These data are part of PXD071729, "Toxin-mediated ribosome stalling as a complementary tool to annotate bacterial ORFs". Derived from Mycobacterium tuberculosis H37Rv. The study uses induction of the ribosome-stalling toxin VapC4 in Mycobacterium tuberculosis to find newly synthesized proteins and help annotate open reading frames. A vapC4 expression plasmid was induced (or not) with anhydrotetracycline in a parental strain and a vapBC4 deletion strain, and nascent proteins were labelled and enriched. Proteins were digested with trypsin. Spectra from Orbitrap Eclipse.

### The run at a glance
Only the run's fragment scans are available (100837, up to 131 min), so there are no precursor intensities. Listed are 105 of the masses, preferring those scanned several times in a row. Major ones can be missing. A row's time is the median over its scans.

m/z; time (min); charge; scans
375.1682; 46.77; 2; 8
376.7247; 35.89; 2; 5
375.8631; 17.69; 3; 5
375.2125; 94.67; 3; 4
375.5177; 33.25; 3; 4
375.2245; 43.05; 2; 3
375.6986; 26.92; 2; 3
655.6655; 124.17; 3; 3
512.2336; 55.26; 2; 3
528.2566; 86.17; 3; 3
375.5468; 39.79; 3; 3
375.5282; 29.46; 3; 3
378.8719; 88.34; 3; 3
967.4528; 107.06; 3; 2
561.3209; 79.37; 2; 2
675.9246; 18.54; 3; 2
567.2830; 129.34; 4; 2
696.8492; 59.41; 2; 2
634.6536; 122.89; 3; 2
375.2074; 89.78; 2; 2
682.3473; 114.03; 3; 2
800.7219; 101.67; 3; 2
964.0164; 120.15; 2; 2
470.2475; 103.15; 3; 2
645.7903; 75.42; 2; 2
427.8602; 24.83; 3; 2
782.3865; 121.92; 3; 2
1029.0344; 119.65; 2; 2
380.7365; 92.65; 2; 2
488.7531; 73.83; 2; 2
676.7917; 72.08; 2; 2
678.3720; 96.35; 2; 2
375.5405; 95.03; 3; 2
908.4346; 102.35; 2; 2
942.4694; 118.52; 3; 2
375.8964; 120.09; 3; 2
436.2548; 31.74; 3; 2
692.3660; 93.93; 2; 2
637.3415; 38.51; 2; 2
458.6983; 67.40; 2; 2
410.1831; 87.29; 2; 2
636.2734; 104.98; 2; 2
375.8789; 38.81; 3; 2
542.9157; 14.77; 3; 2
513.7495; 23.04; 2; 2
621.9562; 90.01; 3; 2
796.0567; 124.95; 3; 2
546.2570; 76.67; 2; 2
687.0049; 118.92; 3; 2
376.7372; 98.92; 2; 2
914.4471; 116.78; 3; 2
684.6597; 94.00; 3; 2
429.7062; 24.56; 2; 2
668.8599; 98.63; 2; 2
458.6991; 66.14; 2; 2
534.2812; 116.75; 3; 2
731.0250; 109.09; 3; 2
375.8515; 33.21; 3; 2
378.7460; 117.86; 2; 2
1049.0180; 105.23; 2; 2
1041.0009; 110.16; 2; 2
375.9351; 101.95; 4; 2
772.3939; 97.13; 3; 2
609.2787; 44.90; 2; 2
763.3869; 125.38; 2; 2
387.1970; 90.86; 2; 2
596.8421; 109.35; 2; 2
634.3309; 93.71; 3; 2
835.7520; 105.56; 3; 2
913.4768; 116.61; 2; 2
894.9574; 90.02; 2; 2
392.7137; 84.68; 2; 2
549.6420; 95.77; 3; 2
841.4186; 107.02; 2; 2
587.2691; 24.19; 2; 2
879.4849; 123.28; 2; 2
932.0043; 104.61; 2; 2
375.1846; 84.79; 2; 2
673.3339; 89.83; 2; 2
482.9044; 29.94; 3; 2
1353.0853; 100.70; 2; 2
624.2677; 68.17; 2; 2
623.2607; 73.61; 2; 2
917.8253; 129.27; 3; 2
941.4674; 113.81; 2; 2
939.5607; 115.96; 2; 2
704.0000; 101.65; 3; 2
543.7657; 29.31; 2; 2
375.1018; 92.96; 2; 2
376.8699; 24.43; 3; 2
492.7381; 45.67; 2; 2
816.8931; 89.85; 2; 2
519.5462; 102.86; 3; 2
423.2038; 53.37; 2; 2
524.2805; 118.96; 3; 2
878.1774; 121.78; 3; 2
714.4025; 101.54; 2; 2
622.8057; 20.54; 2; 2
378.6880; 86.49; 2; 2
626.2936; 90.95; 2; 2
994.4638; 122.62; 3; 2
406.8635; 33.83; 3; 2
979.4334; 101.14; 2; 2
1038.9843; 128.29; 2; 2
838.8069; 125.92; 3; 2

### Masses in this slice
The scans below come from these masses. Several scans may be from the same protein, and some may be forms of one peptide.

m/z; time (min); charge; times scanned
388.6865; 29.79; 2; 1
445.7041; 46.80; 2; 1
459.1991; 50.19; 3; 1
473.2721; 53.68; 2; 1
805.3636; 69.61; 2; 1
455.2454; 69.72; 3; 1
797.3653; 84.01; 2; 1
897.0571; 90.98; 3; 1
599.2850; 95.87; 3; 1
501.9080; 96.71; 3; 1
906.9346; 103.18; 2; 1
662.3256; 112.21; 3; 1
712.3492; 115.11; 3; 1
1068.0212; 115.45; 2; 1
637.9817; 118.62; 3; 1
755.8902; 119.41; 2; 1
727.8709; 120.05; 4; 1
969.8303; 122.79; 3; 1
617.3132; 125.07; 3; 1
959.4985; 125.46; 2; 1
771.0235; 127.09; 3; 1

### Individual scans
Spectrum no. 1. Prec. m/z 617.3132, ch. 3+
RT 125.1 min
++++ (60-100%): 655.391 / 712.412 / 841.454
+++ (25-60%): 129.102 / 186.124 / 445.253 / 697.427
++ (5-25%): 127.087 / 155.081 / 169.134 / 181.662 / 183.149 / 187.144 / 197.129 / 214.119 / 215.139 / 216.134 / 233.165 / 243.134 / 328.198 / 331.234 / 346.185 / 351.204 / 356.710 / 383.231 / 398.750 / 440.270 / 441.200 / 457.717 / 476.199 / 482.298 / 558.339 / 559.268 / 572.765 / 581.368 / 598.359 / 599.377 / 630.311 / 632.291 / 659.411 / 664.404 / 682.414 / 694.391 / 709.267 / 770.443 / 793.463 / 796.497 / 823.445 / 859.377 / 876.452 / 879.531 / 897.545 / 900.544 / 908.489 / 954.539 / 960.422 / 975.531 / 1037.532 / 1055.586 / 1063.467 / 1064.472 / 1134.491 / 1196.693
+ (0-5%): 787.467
Explained peaks: none made
First choice: unidentified
Some peaks fit a peptide that may have been co-isolated: SKPTIAVVTLEGPIVNGR, charge 3, m/z 617.70; its peaks: 216.134 (b_2) | 346.185 (y_3) | 445.253 (y_4) | 558.339 (y_5) | 598.359 (b_6) | 655.391 (y_6) | 697.427 (b_7) | 712.412 (y_7) | 796.497 (b_8) | 841.454 (y_8) | 897.545 (b_9) | 954.539 (y_9) | 1055.586 (y_10) | 1196.693 (b_12)

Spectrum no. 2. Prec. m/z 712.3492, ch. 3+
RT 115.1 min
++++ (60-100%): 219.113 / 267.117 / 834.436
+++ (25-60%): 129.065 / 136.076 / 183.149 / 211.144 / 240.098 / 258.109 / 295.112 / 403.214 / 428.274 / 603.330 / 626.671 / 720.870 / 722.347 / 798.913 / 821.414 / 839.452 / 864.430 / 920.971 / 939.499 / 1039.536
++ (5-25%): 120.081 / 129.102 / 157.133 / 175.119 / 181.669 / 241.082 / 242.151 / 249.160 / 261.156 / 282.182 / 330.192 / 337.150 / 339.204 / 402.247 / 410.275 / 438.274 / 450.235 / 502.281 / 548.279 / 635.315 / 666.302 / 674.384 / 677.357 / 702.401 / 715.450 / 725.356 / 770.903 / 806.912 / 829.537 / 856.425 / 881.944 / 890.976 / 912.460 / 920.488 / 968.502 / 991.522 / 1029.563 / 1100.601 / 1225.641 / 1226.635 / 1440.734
Explained peaks: 261.156 (y_2) | 674.384 (y_6) | 1029.563 (y_9) | 1100.601 (y_10) | 806.912 (y_14++) | 864.430 (y_15++) | 920.971 (y_16++) | 295.112 (b_2) | 129.102 (y_1-H2O) | 912.460 (y_16-NH3++) | 267.117 (a_2) | 120.081 (imm F) | 136.076 (imm Y)
First choice: YMIDFNNHANLQQATINK 90%
Probably mixed in: EQPLAGVSGASVAEHVTVPMR, charge 3, m/z 712.37; its peaks: 175.119 (y_1) | 258.109 (b_2) | 403.214 (y_3) | 502.281 (y_4) | 603.330 (y_5) | 702.401 (y_6) | 839.452 (y_7) | 968.502 (y_8) | 1039.536 (y_9) | 1225.641 (y_11) | 1440.734 (y_14)

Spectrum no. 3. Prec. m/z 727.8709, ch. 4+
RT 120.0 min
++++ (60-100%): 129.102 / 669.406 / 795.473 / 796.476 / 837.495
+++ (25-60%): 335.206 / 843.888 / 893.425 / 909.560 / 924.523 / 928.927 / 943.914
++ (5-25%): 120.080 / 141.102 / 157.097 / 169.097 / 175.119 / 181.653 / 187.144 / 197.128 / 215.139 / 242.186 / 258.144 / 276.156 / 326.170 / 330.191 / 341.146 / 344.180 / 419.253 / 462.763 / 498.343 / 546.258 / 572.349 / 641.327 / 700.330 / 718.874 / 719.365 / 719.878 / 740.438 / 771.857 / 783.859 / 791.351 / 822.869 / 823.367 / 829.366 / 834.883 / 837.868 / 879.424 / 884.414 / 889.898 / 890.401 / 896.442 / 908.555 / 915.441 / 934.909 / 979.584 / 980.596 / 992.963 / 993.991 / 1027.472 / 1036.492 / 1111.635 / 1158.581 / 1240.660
Explained peaks: 175.119 (y_1) | 572.349 (y_6) | 669.406 (y_7) | 335.206 (y_7++) | 740.438 (y_8) | 837.495 (y_9) | 419.253 (y_9++) | 924.523 (y_10) | 462.763 (y_10++) | 157.097 (b_2) | 896.442 (b_10) | 771.857 (b_15++) | 843.888 (b_17++) | 893.425 (b_18++) | 928.927 (b_19++) | 992.963 (b_20++) | 1036.492 (b_21++) | 879.424 (b_10-NH3) | 834.883 (b_17-H2O++) | 884.414 (b_18-H2O++) | 1027.472 (b_21-H2O++) | 129.102 (a_2) | 141.102 (int. PA-CO) | 169.097 (int. PA) | 258.144 (int. SVA)
First choice: VGAKPAGEADPYRDN[Deamidated]GSVAQSPAPGGLGIR 85%; else something else 15%

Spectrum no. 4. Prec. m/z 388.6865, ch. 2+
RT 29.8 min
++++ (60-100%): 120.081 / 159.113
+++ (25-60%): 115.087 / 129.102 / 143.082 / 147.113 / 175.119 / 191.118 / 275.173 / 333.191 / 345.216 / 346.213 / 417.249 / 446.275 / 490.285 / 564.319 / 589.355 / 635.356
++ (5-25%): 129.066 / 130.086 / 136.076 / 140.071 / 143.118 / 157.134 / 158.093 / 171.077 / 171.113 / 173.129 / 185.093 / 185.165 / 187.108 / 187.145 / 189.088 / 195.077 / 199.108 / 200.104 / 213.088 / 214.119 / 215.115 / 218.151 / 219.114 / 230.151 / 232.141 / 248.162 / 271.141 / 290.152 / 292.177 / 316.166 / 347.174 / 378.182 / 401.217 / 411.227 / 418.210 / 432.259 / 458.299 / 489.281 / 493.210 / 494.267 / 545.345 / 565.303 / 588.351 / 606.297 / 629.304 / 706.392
Explained peaks: none made
First choice: unassigned

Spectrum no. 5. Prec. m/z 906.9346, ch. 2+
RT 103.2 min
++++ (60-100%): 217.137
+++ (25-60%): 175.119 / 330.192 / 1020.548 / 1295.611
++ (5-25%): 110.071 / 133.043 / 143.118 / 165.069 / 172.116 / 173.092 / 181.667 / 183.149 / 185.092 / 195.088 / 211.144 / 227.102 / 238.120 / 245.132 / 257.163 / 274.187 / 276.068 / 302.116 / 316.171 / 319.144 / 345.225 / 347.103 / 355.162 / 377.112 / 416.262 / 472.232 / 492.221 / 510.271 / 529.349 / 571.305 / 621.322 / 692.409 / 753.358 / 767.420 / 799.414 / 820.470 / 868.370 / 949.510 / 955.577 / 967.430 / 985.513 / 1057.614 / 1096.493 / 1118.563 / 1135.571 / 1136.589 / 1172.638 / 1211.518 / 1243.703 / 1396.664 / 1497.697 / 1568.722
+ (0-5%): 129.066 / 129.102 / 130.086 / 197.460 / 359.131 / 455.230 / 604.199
Explained peaks: 175.119 (y_1) | 274.187 (y_2) | 345.225 (y_3) | 416.262 (y_4) | 529.349 (y_5) | 692.409 (y_6) | 820.470 (y_7) | 949.510 (y_8) | 1020.548 (y_9) | 1135.571 (y_10) | 1295.611 (y_11) | 1396.664 (y_12) | 1497.697 (y_13) | 1568.722 (y_14) | 245.132 (b_2) | 316.171 (b_3) | 257.163 (y_2-NH3) | 1118.563 (y_10-NH3) | 217.137 (a_2) | 173.092 (int. AT) | 347.103 (int. C[Carbamidomethyl]DA) | 377.112 (int. TC[Carbamidomethyl]D) | 133.043 (imm C(cam))
First choice: MIATTC[Carbamidomethyl]DAEQYLAAVR 99%
Probably mixed in: PEQHPPITETTTGAASNGC[Carbamidomethyl]PVVGHMK, charge 3, m/z 906.10; its peaks: 227.102 (b_2) | 355.162 (b_3) | 472.232 (y_4) | 492.221 (b_4) | 571.305 (y_5) | 767.420 (y_7) | 799.414 (b_7)

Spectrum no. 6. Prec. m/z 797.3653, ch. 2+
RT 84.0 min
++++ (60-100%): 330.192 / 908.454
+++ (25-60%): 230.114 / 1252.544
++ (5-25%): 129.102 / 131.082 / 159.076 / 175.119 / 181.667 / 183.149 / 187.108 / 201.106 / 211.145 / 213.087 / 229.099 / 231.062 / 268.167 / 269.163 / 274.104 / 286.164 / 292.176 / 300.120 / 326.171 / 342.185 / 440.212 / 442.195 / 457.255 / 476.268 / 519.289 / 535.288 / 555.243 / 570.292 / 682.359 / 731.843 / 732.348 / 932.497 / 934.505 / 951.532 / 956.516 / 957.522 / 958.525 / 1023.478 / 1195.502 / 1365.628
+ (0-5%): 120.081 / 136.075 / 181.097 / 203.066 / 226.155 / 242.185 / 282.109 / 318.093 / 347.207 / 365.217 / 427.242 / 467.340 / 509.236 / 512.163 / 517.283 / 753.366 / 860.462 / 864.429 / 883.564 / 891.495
Explained peaks: 175.119 (y_1) | 347.207 (y_3) | 519.289 (y_5) | 682.359 (y_6) | 908.454 (y_8) | 1023.478 (y_9) | 1252.544 (y_12) | 1365.628 (y_13) | 731.843 (y_14++) | 229.099 (b_2) | 342.185 (b_3) | 201.106 (a_2) | 268.167 (int. PLG) | 440.212 (int. PLGGD) | 555.243 (int. PLGGDD) | 136.075 (imm Y) | 732.348 (y_14++ iso1)
First choice: MPLGGDDPEYTAATR 99%

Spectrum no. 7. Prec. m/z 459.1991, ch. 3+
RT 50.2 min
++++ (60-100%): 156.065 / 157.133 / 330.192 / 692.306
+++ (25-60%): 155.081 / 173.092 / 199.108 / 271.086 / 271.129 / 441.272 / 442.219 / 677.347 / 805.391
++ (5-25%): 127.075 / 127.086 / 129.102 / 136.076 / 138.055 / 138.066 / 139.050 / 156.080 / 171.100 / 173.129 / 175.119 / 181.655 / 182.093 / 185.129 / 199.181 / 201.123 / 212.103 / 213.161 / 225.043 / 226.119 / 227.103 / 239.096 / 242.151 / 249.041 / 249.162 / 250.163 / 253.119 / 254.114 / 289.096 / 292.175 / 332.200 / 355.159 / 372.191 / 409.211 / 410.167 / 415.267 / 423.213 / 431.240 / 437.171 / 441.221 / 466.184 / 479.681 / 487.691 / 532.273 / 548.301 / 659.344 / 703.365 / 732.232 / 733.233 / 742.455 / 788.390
Explained peaks: none made
First choice: unassigned

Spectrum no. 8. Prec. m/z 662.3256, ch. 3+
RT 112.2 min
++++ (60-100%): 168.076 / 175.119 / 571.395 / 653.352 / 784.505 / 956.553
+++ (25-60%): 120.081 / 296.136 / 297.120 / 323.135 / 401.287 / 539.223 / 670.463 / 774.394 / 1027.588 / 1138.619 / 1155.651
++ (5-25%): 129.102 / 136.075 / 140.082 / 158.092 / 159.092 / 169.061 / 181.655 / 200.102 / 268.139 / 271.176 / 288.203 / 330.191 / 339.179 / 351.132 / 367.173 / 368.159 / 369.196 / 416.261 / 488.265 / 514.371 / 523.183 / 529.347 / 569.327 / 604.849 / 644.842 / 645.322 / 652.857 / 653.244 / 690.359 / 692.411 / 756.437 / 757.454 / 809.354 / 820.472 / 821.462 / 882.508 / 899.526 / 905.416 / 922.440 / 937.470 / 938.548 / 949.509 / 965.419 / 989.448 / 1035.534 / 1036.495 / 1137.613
Against scan 5, the neutral mass is about 172.10 Da heavier. Recurring here: scan 5's y_1, y_4, y_5, y_6, y_7 and y_8. Shifted by that mass: that scan's b_3 to 488.265 (b_4 here).
Explained peaks: 175.119 (y_1) | 416.261 (y_4) | 529.347 (y_5) | 692.411 (y_6) | 820.472 (y_7) | 949.509 (y_8) | 488.265 (b_4) | 690.359 (b_6) | 965.419 (b_8) | 158.092 (y_1-NH3) | 136.075 (imm Y)
First choice: RM[Oxidation]IATTC[Carbamidomethyl]DAEQYLAAVR 90%

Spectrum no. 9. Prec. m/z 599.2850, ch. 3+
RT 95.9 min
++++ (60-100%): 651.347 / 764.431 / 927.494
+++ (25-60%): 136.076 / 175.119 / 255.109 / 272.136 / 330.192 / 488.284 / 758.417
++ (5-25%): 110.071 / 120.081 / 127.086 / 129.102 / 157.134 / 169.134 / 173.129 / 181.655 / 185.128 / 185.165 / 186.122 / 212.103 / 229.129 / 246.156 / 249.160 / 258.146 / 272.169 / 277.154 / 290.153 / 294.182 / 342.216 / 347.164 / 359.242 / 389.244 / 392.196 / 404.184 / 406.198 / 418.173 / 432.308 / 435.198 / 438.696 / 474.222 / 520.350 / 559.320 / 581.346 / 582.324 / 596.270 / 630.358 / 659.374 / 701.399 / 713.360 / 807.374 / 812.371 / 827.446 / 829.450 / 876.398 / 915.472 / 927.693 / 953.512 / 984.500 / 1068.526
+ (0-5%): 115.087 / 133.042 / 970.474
Explained peaks: 175.119 (y_1) | 488.284 (y_4) | 559.320 (y_5) | 630.358 (y_6) | 701.399 (y_7) | 758.417 (y_8) | 829.450 (y_9) | 596.270 (b_5) | 347.164 (b_6++) | 807.374 (b_7) | 404.184 (b_7++) | 110.071 (imm H) | 133.042 (imm C(cam))
First choice: TLHDEPNC[Carbamidomethyl]AGAAAALER 99%

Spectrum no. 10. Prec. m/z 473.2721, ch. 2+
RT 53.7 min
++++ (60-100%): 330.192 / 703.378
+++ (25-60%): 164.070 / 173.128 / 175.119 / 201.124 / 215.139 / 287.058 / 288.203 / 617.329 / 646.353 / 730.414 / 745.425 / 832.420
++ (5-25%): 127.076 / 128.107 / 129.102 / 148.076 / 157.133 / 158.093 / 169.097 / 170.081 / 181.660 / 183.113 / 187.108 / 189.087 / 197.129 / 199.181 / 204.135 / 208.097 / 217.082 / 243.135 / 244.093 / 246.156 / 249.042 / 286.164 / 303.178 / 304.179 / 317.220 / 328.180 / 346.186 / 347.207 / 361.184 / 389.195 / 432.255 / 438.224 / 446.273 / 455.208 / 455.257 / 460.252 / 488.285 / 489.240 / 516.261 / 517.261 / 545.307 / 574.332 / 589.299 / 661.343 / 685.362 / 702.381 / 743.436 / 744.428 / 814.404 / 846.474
Explained peaks: 175.119 (y_1) | 288.203 (y_2) | 545.307 (y_5) | 646.353 (y_6) | 745.425 (y_7) | 846.474 (y_8) | 201.124 (b_2) | 158.093 (y_1-NH3) | 183.113 (b_2-H2O) | 173.128 (a_2)
First choice: VTVTAADLR 99%

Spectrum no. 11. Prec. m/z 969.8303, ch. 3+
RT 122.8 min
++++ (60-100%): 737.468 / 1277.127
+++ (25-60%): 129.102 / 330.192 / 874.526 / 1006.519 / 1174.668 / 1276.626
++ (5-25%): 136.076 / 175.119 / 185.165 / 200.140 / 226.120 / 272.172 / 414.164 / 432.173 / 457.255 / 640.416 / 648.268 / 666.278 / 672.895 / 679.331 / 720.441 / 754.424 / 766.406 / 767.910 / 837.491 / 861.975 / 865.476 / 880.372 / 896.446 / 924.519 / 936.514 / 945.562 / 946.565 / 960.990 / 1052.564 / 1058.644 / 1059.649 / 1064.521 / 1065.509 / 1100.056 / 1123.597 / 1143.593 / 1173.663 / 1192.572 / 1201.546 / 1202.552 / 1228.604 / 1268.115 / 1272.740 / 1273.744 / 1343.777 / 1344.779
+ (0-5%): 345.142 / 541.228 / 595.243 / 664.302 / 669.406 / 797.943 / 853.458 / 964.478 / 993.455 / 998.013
Compared with scan 3, this peptide measures about 0.99 Da lighter. The peaks in common include that scan's b_10, y_1, y_7, y_9 and y_10.
Explained peaks: 175.119 (y_1) | 669.406 (y_7) | 837.491 (y_9) | 924.519 (y_10) | 1052.564 (y_11) | 1006.519 (y_20++) | 1192.572 (y_24++) | 1276.626 (y_26++) | 896.446 (b_10) | 998.013 (y_20-NH3++) | 1268.115 (y_26-NH3++) | 129.102 (a_2) | 200.140 (a_3) | 226.120 (int. PAG) | 541.228 (int. PAGEAD) | 136.076 (imm Y) | 1277.127 (y_26++ iso1)
First choice: VGAKPAGEADPYRDNGSVAQSPAPGGLGIR 90%
Probably mixed in: TDQSYAVDIAHPPAALLR, charge 2, m/z 969.51; its peaks: 345.142 (b_3) | 432.173 (b_4) | 640.416 (y_6) | 737.468 (y_7) | 874.526 (y_8) | 880.372 (b_8) | 945.562 (y_9) | 993.455 (b_9) | 1058.644 (y_10) | 1201.546 (b_11) | 1272.740 (y_12) | 1343.777 (y_13)

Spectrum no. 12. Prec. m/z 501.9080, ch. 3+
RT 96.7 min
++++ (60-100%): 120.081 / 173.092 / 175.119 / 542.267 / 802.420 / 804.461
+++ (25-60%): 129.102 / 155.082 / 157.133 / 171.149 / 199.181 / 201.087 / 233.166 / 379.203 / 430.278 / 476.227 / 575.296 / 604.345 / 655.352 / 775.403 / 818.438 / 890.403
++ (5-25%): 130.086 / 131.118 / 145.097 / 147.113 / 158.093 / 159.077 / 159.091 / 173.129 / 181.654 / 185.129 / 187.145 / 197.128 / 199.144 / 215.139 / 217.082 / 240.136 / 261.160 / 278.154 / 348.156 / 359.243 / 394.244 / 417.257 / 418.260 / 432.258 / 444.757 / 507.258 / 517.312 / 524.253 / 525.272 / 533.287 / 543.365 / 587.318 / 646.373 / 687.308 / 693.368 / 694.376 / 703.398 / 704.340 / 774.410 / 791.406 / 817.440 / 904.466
Explained peaks: 175.119 (y_1) | 476.227 (y_3) | 575.296 (y_4) | 704.340 (y_5) | 890.403 (y_7) | 158.093 (y_1-NH3) | 687.308 (y_5-NH3) | 159.091 (imm W)
First choice: LQDEKDAEVWDR 90%
Probably mixed in: AEFIYTMK, charge 2, m/z 501.75; its peaks: 147.113 (y_1) | 201.087 (b_2) | 278.154 (y_2) | 348.156 (b_3) | 379.203 (y_3) | 542.267 (y_4) | 655.352 (y_5) | 802.420 (y_6)

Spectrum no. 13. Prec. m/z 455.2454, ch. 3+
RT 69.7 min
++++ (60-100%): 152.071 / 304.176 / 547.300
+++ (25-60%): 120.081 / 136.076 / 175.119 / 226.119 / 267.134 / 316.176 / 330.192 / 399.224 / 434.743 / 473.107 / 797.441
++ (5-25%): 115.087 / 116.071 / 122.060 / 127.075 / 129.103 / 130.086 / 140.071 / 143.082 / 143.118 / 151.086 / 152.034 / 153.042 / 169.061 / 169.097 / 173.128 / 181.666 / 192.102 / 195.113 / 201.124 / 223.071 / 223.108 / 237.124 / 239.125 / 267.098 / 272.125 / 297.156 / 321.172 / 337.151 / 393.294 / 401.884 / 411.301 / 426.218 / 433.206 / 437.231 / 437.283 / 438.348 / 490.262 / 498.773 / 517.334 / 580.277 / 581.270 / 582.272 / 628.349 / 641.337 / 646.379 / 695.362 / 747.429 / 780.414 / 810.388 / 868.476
Explained peaks: 175.119 (y_1) | 797.441 (y_8) | 399.224 (y_8++) | 868.476 (y_9) | 434.743 (y_9++) | 498.773 (y_10++) | 547.300 (y_11++) | 143.082 (b_2) | 780.414 (y_8-NH3) | 490.262 (y_10-NH3++) | 115.087 (a_2) | 297.156 (int. AQP)
First choice: AAQPQAPSAGGRPR 90%

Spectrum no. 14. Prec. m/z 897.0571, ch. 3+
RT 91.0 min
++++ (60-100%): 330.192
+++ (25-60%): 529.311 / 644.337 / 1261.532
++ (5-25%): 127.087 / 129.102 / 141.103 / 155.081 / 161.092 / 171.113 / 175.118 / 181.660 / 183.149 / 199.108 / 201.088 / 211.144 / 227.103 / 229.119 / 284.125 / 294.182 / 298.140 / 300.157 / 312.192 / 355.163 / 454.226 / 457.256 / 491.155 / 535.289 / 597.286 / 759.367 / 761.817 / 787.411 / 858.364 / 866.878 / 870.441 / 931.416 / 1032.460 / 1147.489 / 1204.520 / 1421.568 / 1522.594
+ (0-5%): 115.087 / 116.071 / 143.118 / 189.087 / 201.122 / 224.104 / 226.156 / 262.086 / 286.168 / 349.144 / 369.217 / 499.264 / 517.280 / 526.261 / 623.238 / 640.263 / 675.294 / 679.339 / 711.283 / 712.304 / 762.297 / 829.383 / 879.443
Explained peaks: 529.311 (y_4) | 644.337 (y_5) | 759.367 (y_6) | 931.416 (y_8) | 1032.460 (y_9) | 1147.489 (y_10) | 1204.520 (y_11) | 1261.532 (y_12) | 1421.568 (y_13) | 711.283 (y_13++) | 1522.594 (y_14) | 761.817 (y_14++) | 866.878 (y_16++) | 189.087 (b_2) | 858.364 (y_16-NH3++) | 640.263 (b_7-H2O) | 161.092 (a_2) | 284.125 (int. GPE) | 294.182 (int. PLT-H2O) | 298.140 (int. PEA) | 300.157 (int. EAV) | 312.192 (int. PLT) | 355.163 (int. GPEA) | 597.286 (int. PEAVEA)
First choice: TSDGPEAVEAPLTC[Carbamidomethyl]GGDTGDDDRPKE 90%

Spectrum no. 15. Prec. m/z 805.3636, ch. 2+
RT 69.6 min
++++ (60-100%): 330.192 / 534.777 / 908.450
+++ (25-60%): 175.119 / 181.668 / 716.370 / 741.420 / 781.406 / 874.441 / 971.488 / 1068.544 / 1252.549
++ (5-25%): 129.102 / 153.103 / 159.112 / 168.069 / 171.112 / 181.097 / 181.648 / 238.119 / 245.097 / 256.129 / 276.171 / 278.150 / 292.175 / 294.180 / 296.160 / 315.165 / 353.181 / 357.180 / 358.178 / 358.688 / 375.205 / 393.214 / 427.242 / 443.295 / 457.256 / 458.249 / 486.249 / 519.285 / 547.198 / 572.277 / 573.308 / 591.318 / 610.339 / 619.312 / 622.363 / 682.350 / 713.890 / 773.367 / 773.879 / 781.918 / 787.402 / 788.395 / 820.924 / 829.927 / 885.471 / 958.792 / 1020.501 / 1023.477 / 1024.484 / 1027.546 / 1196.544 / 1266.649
Against scan 6, the neutral mass is about 16.00 Da heavier. The peaks in common include scan 6's y_1, y_5, y_6, y_8, y_9 and y_12. Moved by the same mass: scan 6's b_2 to 245.097, b_3 to 358.178.
Explained peaks: 175.119 (y_1) | 276.171 (y_2) | 519.285 (y_5) | 682.350 (y_6) | 908.450 (y_8) | 1023.477 (y_9) | 1252.549 (y_12) | 245.097 (b_2) | 358.178 (b_3) | 181.097 (b_2-CH4SO) | 294.180 (b_3-CH4SO) | 773.367 (precursor-CH4SO++) | 1024.484 (y_9 iso1)
First choice: M[Oxidation]PLGGDDPEYTAATR 99%
Probably mixed in: SVQSPASTPPPTPTPPSAPSAGQTR, charge 3, m/z 806.08; its peaks: 315.165 (b_3) | 716.370 (y_7) | 874.441 (y_9) | 971.488 (y_10) | 1068.544 (y_11) | 1266.649 (y_13)

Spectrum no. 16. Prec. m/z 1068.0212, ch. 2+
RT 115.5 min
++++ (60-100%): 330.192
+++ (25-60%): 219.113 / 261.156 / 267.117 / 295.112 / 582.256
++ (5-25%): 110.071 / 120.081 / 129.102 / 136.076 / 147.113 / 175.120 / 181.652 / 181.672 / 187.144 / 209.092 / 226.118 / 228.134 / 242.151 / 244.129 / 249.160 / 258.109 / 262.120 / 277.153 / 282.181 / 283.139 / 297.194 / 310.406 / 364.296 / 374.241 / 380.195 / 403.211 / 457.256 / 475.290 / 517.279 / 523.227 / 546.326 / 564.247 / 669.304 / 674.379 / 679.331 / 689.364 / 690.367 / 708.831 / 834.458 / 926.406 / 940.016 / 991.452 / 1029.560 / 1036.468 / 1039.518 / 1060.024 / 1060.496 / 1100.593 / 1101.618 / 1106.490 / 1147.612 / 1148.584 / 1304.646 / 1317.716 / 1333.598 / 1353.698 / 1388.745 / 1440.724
Same neutral mass as scan 2, in a different charge state and at about the same time. The peaks in common include scan 2's b_2, y_2, y_6, y_9 and y_10.
Explained peaks: 147.113 (y_1) | 261.156 (y_2) | 374.241 (y_3) | 475.290 (y_4) | 546.326 (y_5) | 674.379 (y_6) | 1029.560 (y_9) | 1100.593 (y_10) | 295.112 (b_2) | 523.227 (b_4) | 1106.490 (b_9) | 1333.598 (b_11) | 129.102 (y_1-H2O) | 244.129 (y_2-NH3) | 267.117 (a_2) | 380.195 (a_3) | 110.071 (imm H) | 120.081 (imm F) | 136.076 (imm Y)
First choice: YMIDFNNHANLQQATINK 99%

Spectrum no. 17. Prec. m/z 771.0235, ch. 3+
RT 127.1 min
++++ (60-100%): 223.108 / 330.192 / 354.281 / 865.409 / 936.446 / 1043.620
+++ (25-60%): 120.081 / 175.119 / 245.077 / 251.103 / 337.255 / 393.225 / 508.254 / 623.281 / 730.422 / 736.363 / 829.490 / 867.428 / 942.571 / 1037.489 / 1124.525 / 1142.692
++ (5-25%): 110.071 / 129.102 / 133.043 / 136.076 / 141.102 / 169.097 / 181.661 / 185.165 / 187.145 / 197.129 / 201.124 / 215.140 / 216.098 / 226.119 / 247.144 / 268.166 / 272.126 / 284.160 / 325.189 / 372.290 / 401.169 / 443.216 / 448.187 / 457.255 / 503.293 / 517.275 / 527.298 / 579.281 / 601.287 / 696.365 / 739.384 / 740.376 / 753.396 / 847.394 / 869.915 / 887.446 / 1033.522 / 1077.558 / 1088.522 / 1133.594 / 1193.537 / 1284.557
Explained peaks: 175.119 (y_1) | 393.225 (y_3) | 508.254 (y_4) | 623.281 (y_5) | 736.363 (y_6) | 865.409 (y_7) | 936.446 (y_8) | 1037.489 (y_9) | 1124.525 (y_10) | 1284.557 (y_11) | 251.103 (b_2) | 579.281 (b_5) | 847.394 (y_7-H2O) | 448.187 (b_4-H2O) | 223.108 (a_2) | 120.081 (imm F) | 133.043 (imm C(cam)) | 136.076 (imm Y)
First choice: SYSQIFSTLC[Carbamidomethyl]STAEIDDAFR 99%

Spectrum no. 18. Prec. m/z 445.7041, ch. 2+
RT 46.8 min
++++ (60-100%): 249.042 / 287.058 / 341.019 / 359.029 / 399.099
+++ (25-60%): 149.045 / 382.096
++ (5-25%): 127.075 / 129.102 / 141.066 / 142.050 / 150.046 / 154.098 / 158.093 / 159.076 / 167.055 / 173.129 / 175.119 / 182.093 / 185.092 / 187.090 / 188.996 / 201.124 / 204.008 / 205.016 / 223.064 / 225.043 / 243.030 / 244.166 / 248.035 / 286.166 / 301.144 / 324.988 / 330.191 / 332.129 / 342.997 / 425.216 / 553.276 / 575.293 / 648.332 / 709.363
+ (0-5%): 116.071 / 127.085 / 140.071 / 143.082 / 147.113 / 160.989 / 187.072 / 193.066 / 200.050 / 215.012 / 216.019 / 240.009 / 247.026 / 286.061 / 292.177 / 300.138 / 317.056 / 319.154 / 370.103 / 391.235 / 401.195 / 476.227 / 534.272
Relative to scan 12, the neutral mass is about 613.31 Da lighter. Recurring here: that scan's y_1, y_3 and y_4.
Explained peaks: 175.119 (y_1) | 476.227 (y_3) | 575.293 (y_4) | 187.072 (b_2) | 158.093 (y_1-NH3) | 159.076 (a_2)
First choice: DAEVWDR 90%

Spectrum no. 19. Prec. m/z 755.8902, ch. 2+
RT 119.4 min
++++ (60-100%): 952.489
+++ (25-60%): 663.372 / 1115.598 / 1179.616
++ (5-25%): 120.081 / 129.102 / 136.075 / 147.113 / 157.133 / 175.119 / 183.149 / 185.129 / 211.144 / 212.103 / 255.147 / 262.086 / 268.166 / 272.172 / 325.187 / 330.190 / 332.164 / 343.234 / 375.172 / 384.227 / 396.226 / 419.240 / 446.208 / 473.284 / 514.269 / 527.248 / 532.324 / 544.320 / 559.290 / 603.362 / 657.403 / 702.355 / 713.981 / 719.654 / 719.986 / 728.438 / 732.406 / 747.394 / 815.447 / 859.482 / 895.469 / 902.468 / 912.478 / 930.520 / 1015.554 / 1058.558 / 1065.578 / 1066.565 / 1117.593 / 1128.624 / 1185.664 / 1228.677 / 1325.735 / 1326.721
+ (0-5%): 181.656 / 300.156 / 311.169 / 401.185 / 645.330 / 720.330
Explained peaks: 175.119 (y_1) | 272.172 (y_2) | 419.240 (y_3) | 532.324 (y_4) | 603.362 (y_5) | 732.406 (y_6) | 895.469 (y_7) | 952.489 (y_8) | 1065.578 (y_9) | 1179.616 (y_10) | 185.129 (b_2) | 332.164 (b_3) | 446.208 (b_4) | 559.290 (b_5) | 255.147 (y_2-NH3) | 268.166 (b_3-CH4SO) | 157.133 (a_2) | 375.172 (int. LM[Oxidation]N) | 120.081 (imm F) | 136.075 (imm Y)
First choice: ALM[Oxidation]NLGYEALFPR 99%

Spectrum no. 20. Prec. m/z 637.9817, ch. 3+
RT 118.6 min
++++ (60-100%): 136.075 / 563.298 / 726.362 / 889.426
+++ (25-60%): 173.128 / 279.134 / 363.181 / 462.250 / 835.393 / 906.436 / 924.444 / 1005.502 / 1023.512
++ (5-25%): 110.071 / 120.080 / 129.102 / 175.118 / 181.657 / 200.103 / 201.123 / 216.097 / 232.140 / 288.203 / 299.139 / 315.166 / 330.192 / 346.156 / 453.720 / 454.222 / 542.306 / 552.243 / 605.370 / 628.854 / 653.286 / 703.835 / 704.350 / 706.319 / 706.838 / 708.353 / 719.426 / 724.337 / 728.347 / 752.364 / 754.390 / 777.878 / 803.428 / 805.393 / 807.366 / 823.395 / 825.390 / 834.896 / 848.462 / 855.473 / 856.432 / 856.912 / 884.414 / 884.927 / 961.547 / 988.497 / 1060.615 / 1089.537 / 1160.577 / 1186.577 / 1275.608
Explained peaks: 175.118 (y_1) | 232.140 (y_2) | 363.181 (y_3) | 462.250 (y_4) | 563.298 (y_5) | 726.362 (y_6) | 889.426 (y_7) | 988.497 (y_8) | 1089.537 (y_9) | 1160.577 (y_10) | 1275.608 (y_11) | 706.838 (y_12++) | 201.123 (b_2) | 752.364 (b_7) | 823.395 (b_8) | 924.444 (b_9) | 1023.512 (b_10) | 1186.577 (b_11) | 346.156 (y_3-NH3) | 708.353 (y_6-H2O) | 805.393 (b_8-H2O) | 906.436 (b_9-H2O) | 453.720 (b_9-H2O++) | 1005.502 (b_10-H2O) | 173.128 (a_2) | 110.071 (imm H) | 136.075 (imm Y) | 454.222 (b_9-H2O++ iso1)
First choice: VTADLHDATVYYTVMGR 99%

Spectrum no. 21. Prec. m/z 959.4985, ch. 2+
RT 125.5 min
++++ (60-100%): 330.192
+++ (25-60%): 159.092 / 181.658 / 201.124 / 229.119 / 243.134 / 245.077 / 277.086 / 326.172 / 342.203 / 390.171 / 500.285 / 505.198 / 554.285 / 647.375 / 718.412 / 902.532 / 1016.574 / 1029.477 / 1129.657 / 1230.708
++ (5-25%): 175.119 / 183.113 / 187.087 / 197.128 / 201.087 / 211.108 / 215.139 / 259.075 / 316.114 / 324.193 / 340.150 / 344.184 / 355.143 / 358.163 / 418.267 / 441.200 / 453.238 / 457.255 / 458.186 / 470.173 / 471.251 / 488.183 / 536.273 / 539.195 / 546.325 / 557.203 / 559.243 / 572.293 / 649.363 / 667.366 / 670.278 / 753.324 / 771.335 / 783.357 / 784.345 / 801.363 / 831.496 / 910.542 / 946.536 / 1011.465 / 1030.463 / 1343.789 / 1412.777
Explained peaks: 418.267 (y_4) | 546.325 (y_5) | 647.375 (y_6) | 718.412 (y_7) | 831.496 (y_8) | 902.532 (y_9) | 1016.574 (y_10) | 1129.657 (y_11) | 1230.708 (y_12) | 1343.789 (y_13) | 488.183 (b_4) | 500.285 (y_10-NH3++) | 355.143 (b_3-H2O) | 470.173 (b_4-H2O) | 557.203 (b_5-H2O) | 670.278 (b_6-H2O) | 771.335 (b_7-H2O) | 159.092 (imm W)
First choice: EGWDSLTINALATQLGTK 99%

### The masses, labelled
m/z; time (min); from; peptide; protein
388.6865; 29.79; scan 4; unknown; -
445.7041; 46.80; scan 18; DAEVWDR; nrdF2
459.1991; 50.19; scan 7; unknown; -
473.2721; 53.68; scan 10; VTVTAADLR; vapB2
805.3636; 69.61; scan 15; M[Oxidation]PLGGDDPEYTAATR; Rv0681
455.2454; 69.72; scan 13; AAQPQAPSAGGRPR; Rv0681
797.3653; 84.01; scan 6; MPLGGDDPEYTAATR; Rv0681
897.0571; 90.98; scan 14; TSDGPEAVEAPLTC[Carbamidomethyl]GGDTGDDDRPKE; rbfA
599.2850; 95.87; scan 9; TLHDEPNC[Carbamidomethyl]AGAAAALER; rbfA
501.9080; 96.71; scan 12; LQDEKDAEVWDR; nrdF2
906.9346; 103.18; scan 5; MIATTC[Carbamidomethyl]DAEQYLAAVR; Conserved protein (O53740)
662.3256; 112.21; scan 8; RM[Oxidation]IATTC[Carbamidomethyl]DAEQYLAAVR; Conserved protein (O53740)
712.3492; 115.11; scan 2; YMIDFNNHANLQQATINK; Conserved protein (O53740)
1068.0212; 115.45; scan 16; YMIDFNNHANLQQATINK; Conserved protein (O53740)
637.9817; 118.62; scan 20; VTADLHDATVYYTVMGR; rbfA
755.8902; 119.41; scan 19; ALM[Oxidation]NLGYEALFPR; nrdF2
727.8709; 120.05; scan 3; VGAKPAGEADPYRDN[Deamidated]GSVAQSPAPGGLGIR; rbfA
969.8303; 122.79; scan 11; VGAKPAGEADPYRDNGSVAQSPAPGGLGIR; rbfA
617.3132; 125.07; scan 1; unknown; -
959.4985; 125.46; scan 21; EGWDSLTINALATQLGTK; Rv0681
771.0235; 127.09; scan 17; SYSQIFSTLC[Carbamidomethyl]STAEIDDAFR; nrdF2

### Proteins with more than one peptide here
- Scans 2, 5, 8 and 16: 3 peptides of Conserved protein (Rv0455c, O53740). These scans cover residues 41-57 and 67-84 of its 148 residues.
- Scans 3, 9, 11, 14 and 20: 4 peptides of Ribosome-binding factor A (rbfA, P9WHJ7). These scans cover residues 41-74 and 128-183 of its 183 residues.
- Scans 6, 13, 15 and 21: 3 peptides of Uncharacterized HTH-type transcriptional regulator Rv0681 (Rv0681, O53789). These scans cover residues 2-15, 45-62 and 129-143 of its 218 residues.
- Scans 12, 17, 18 and 19: 4 peptides of Ribonucleoside-diphosphate reductase subunit beta nrdF2 (nrdF2, P9WH71). These scans cover residues 19-30, 109-128 and 266-278 of its 324 residues.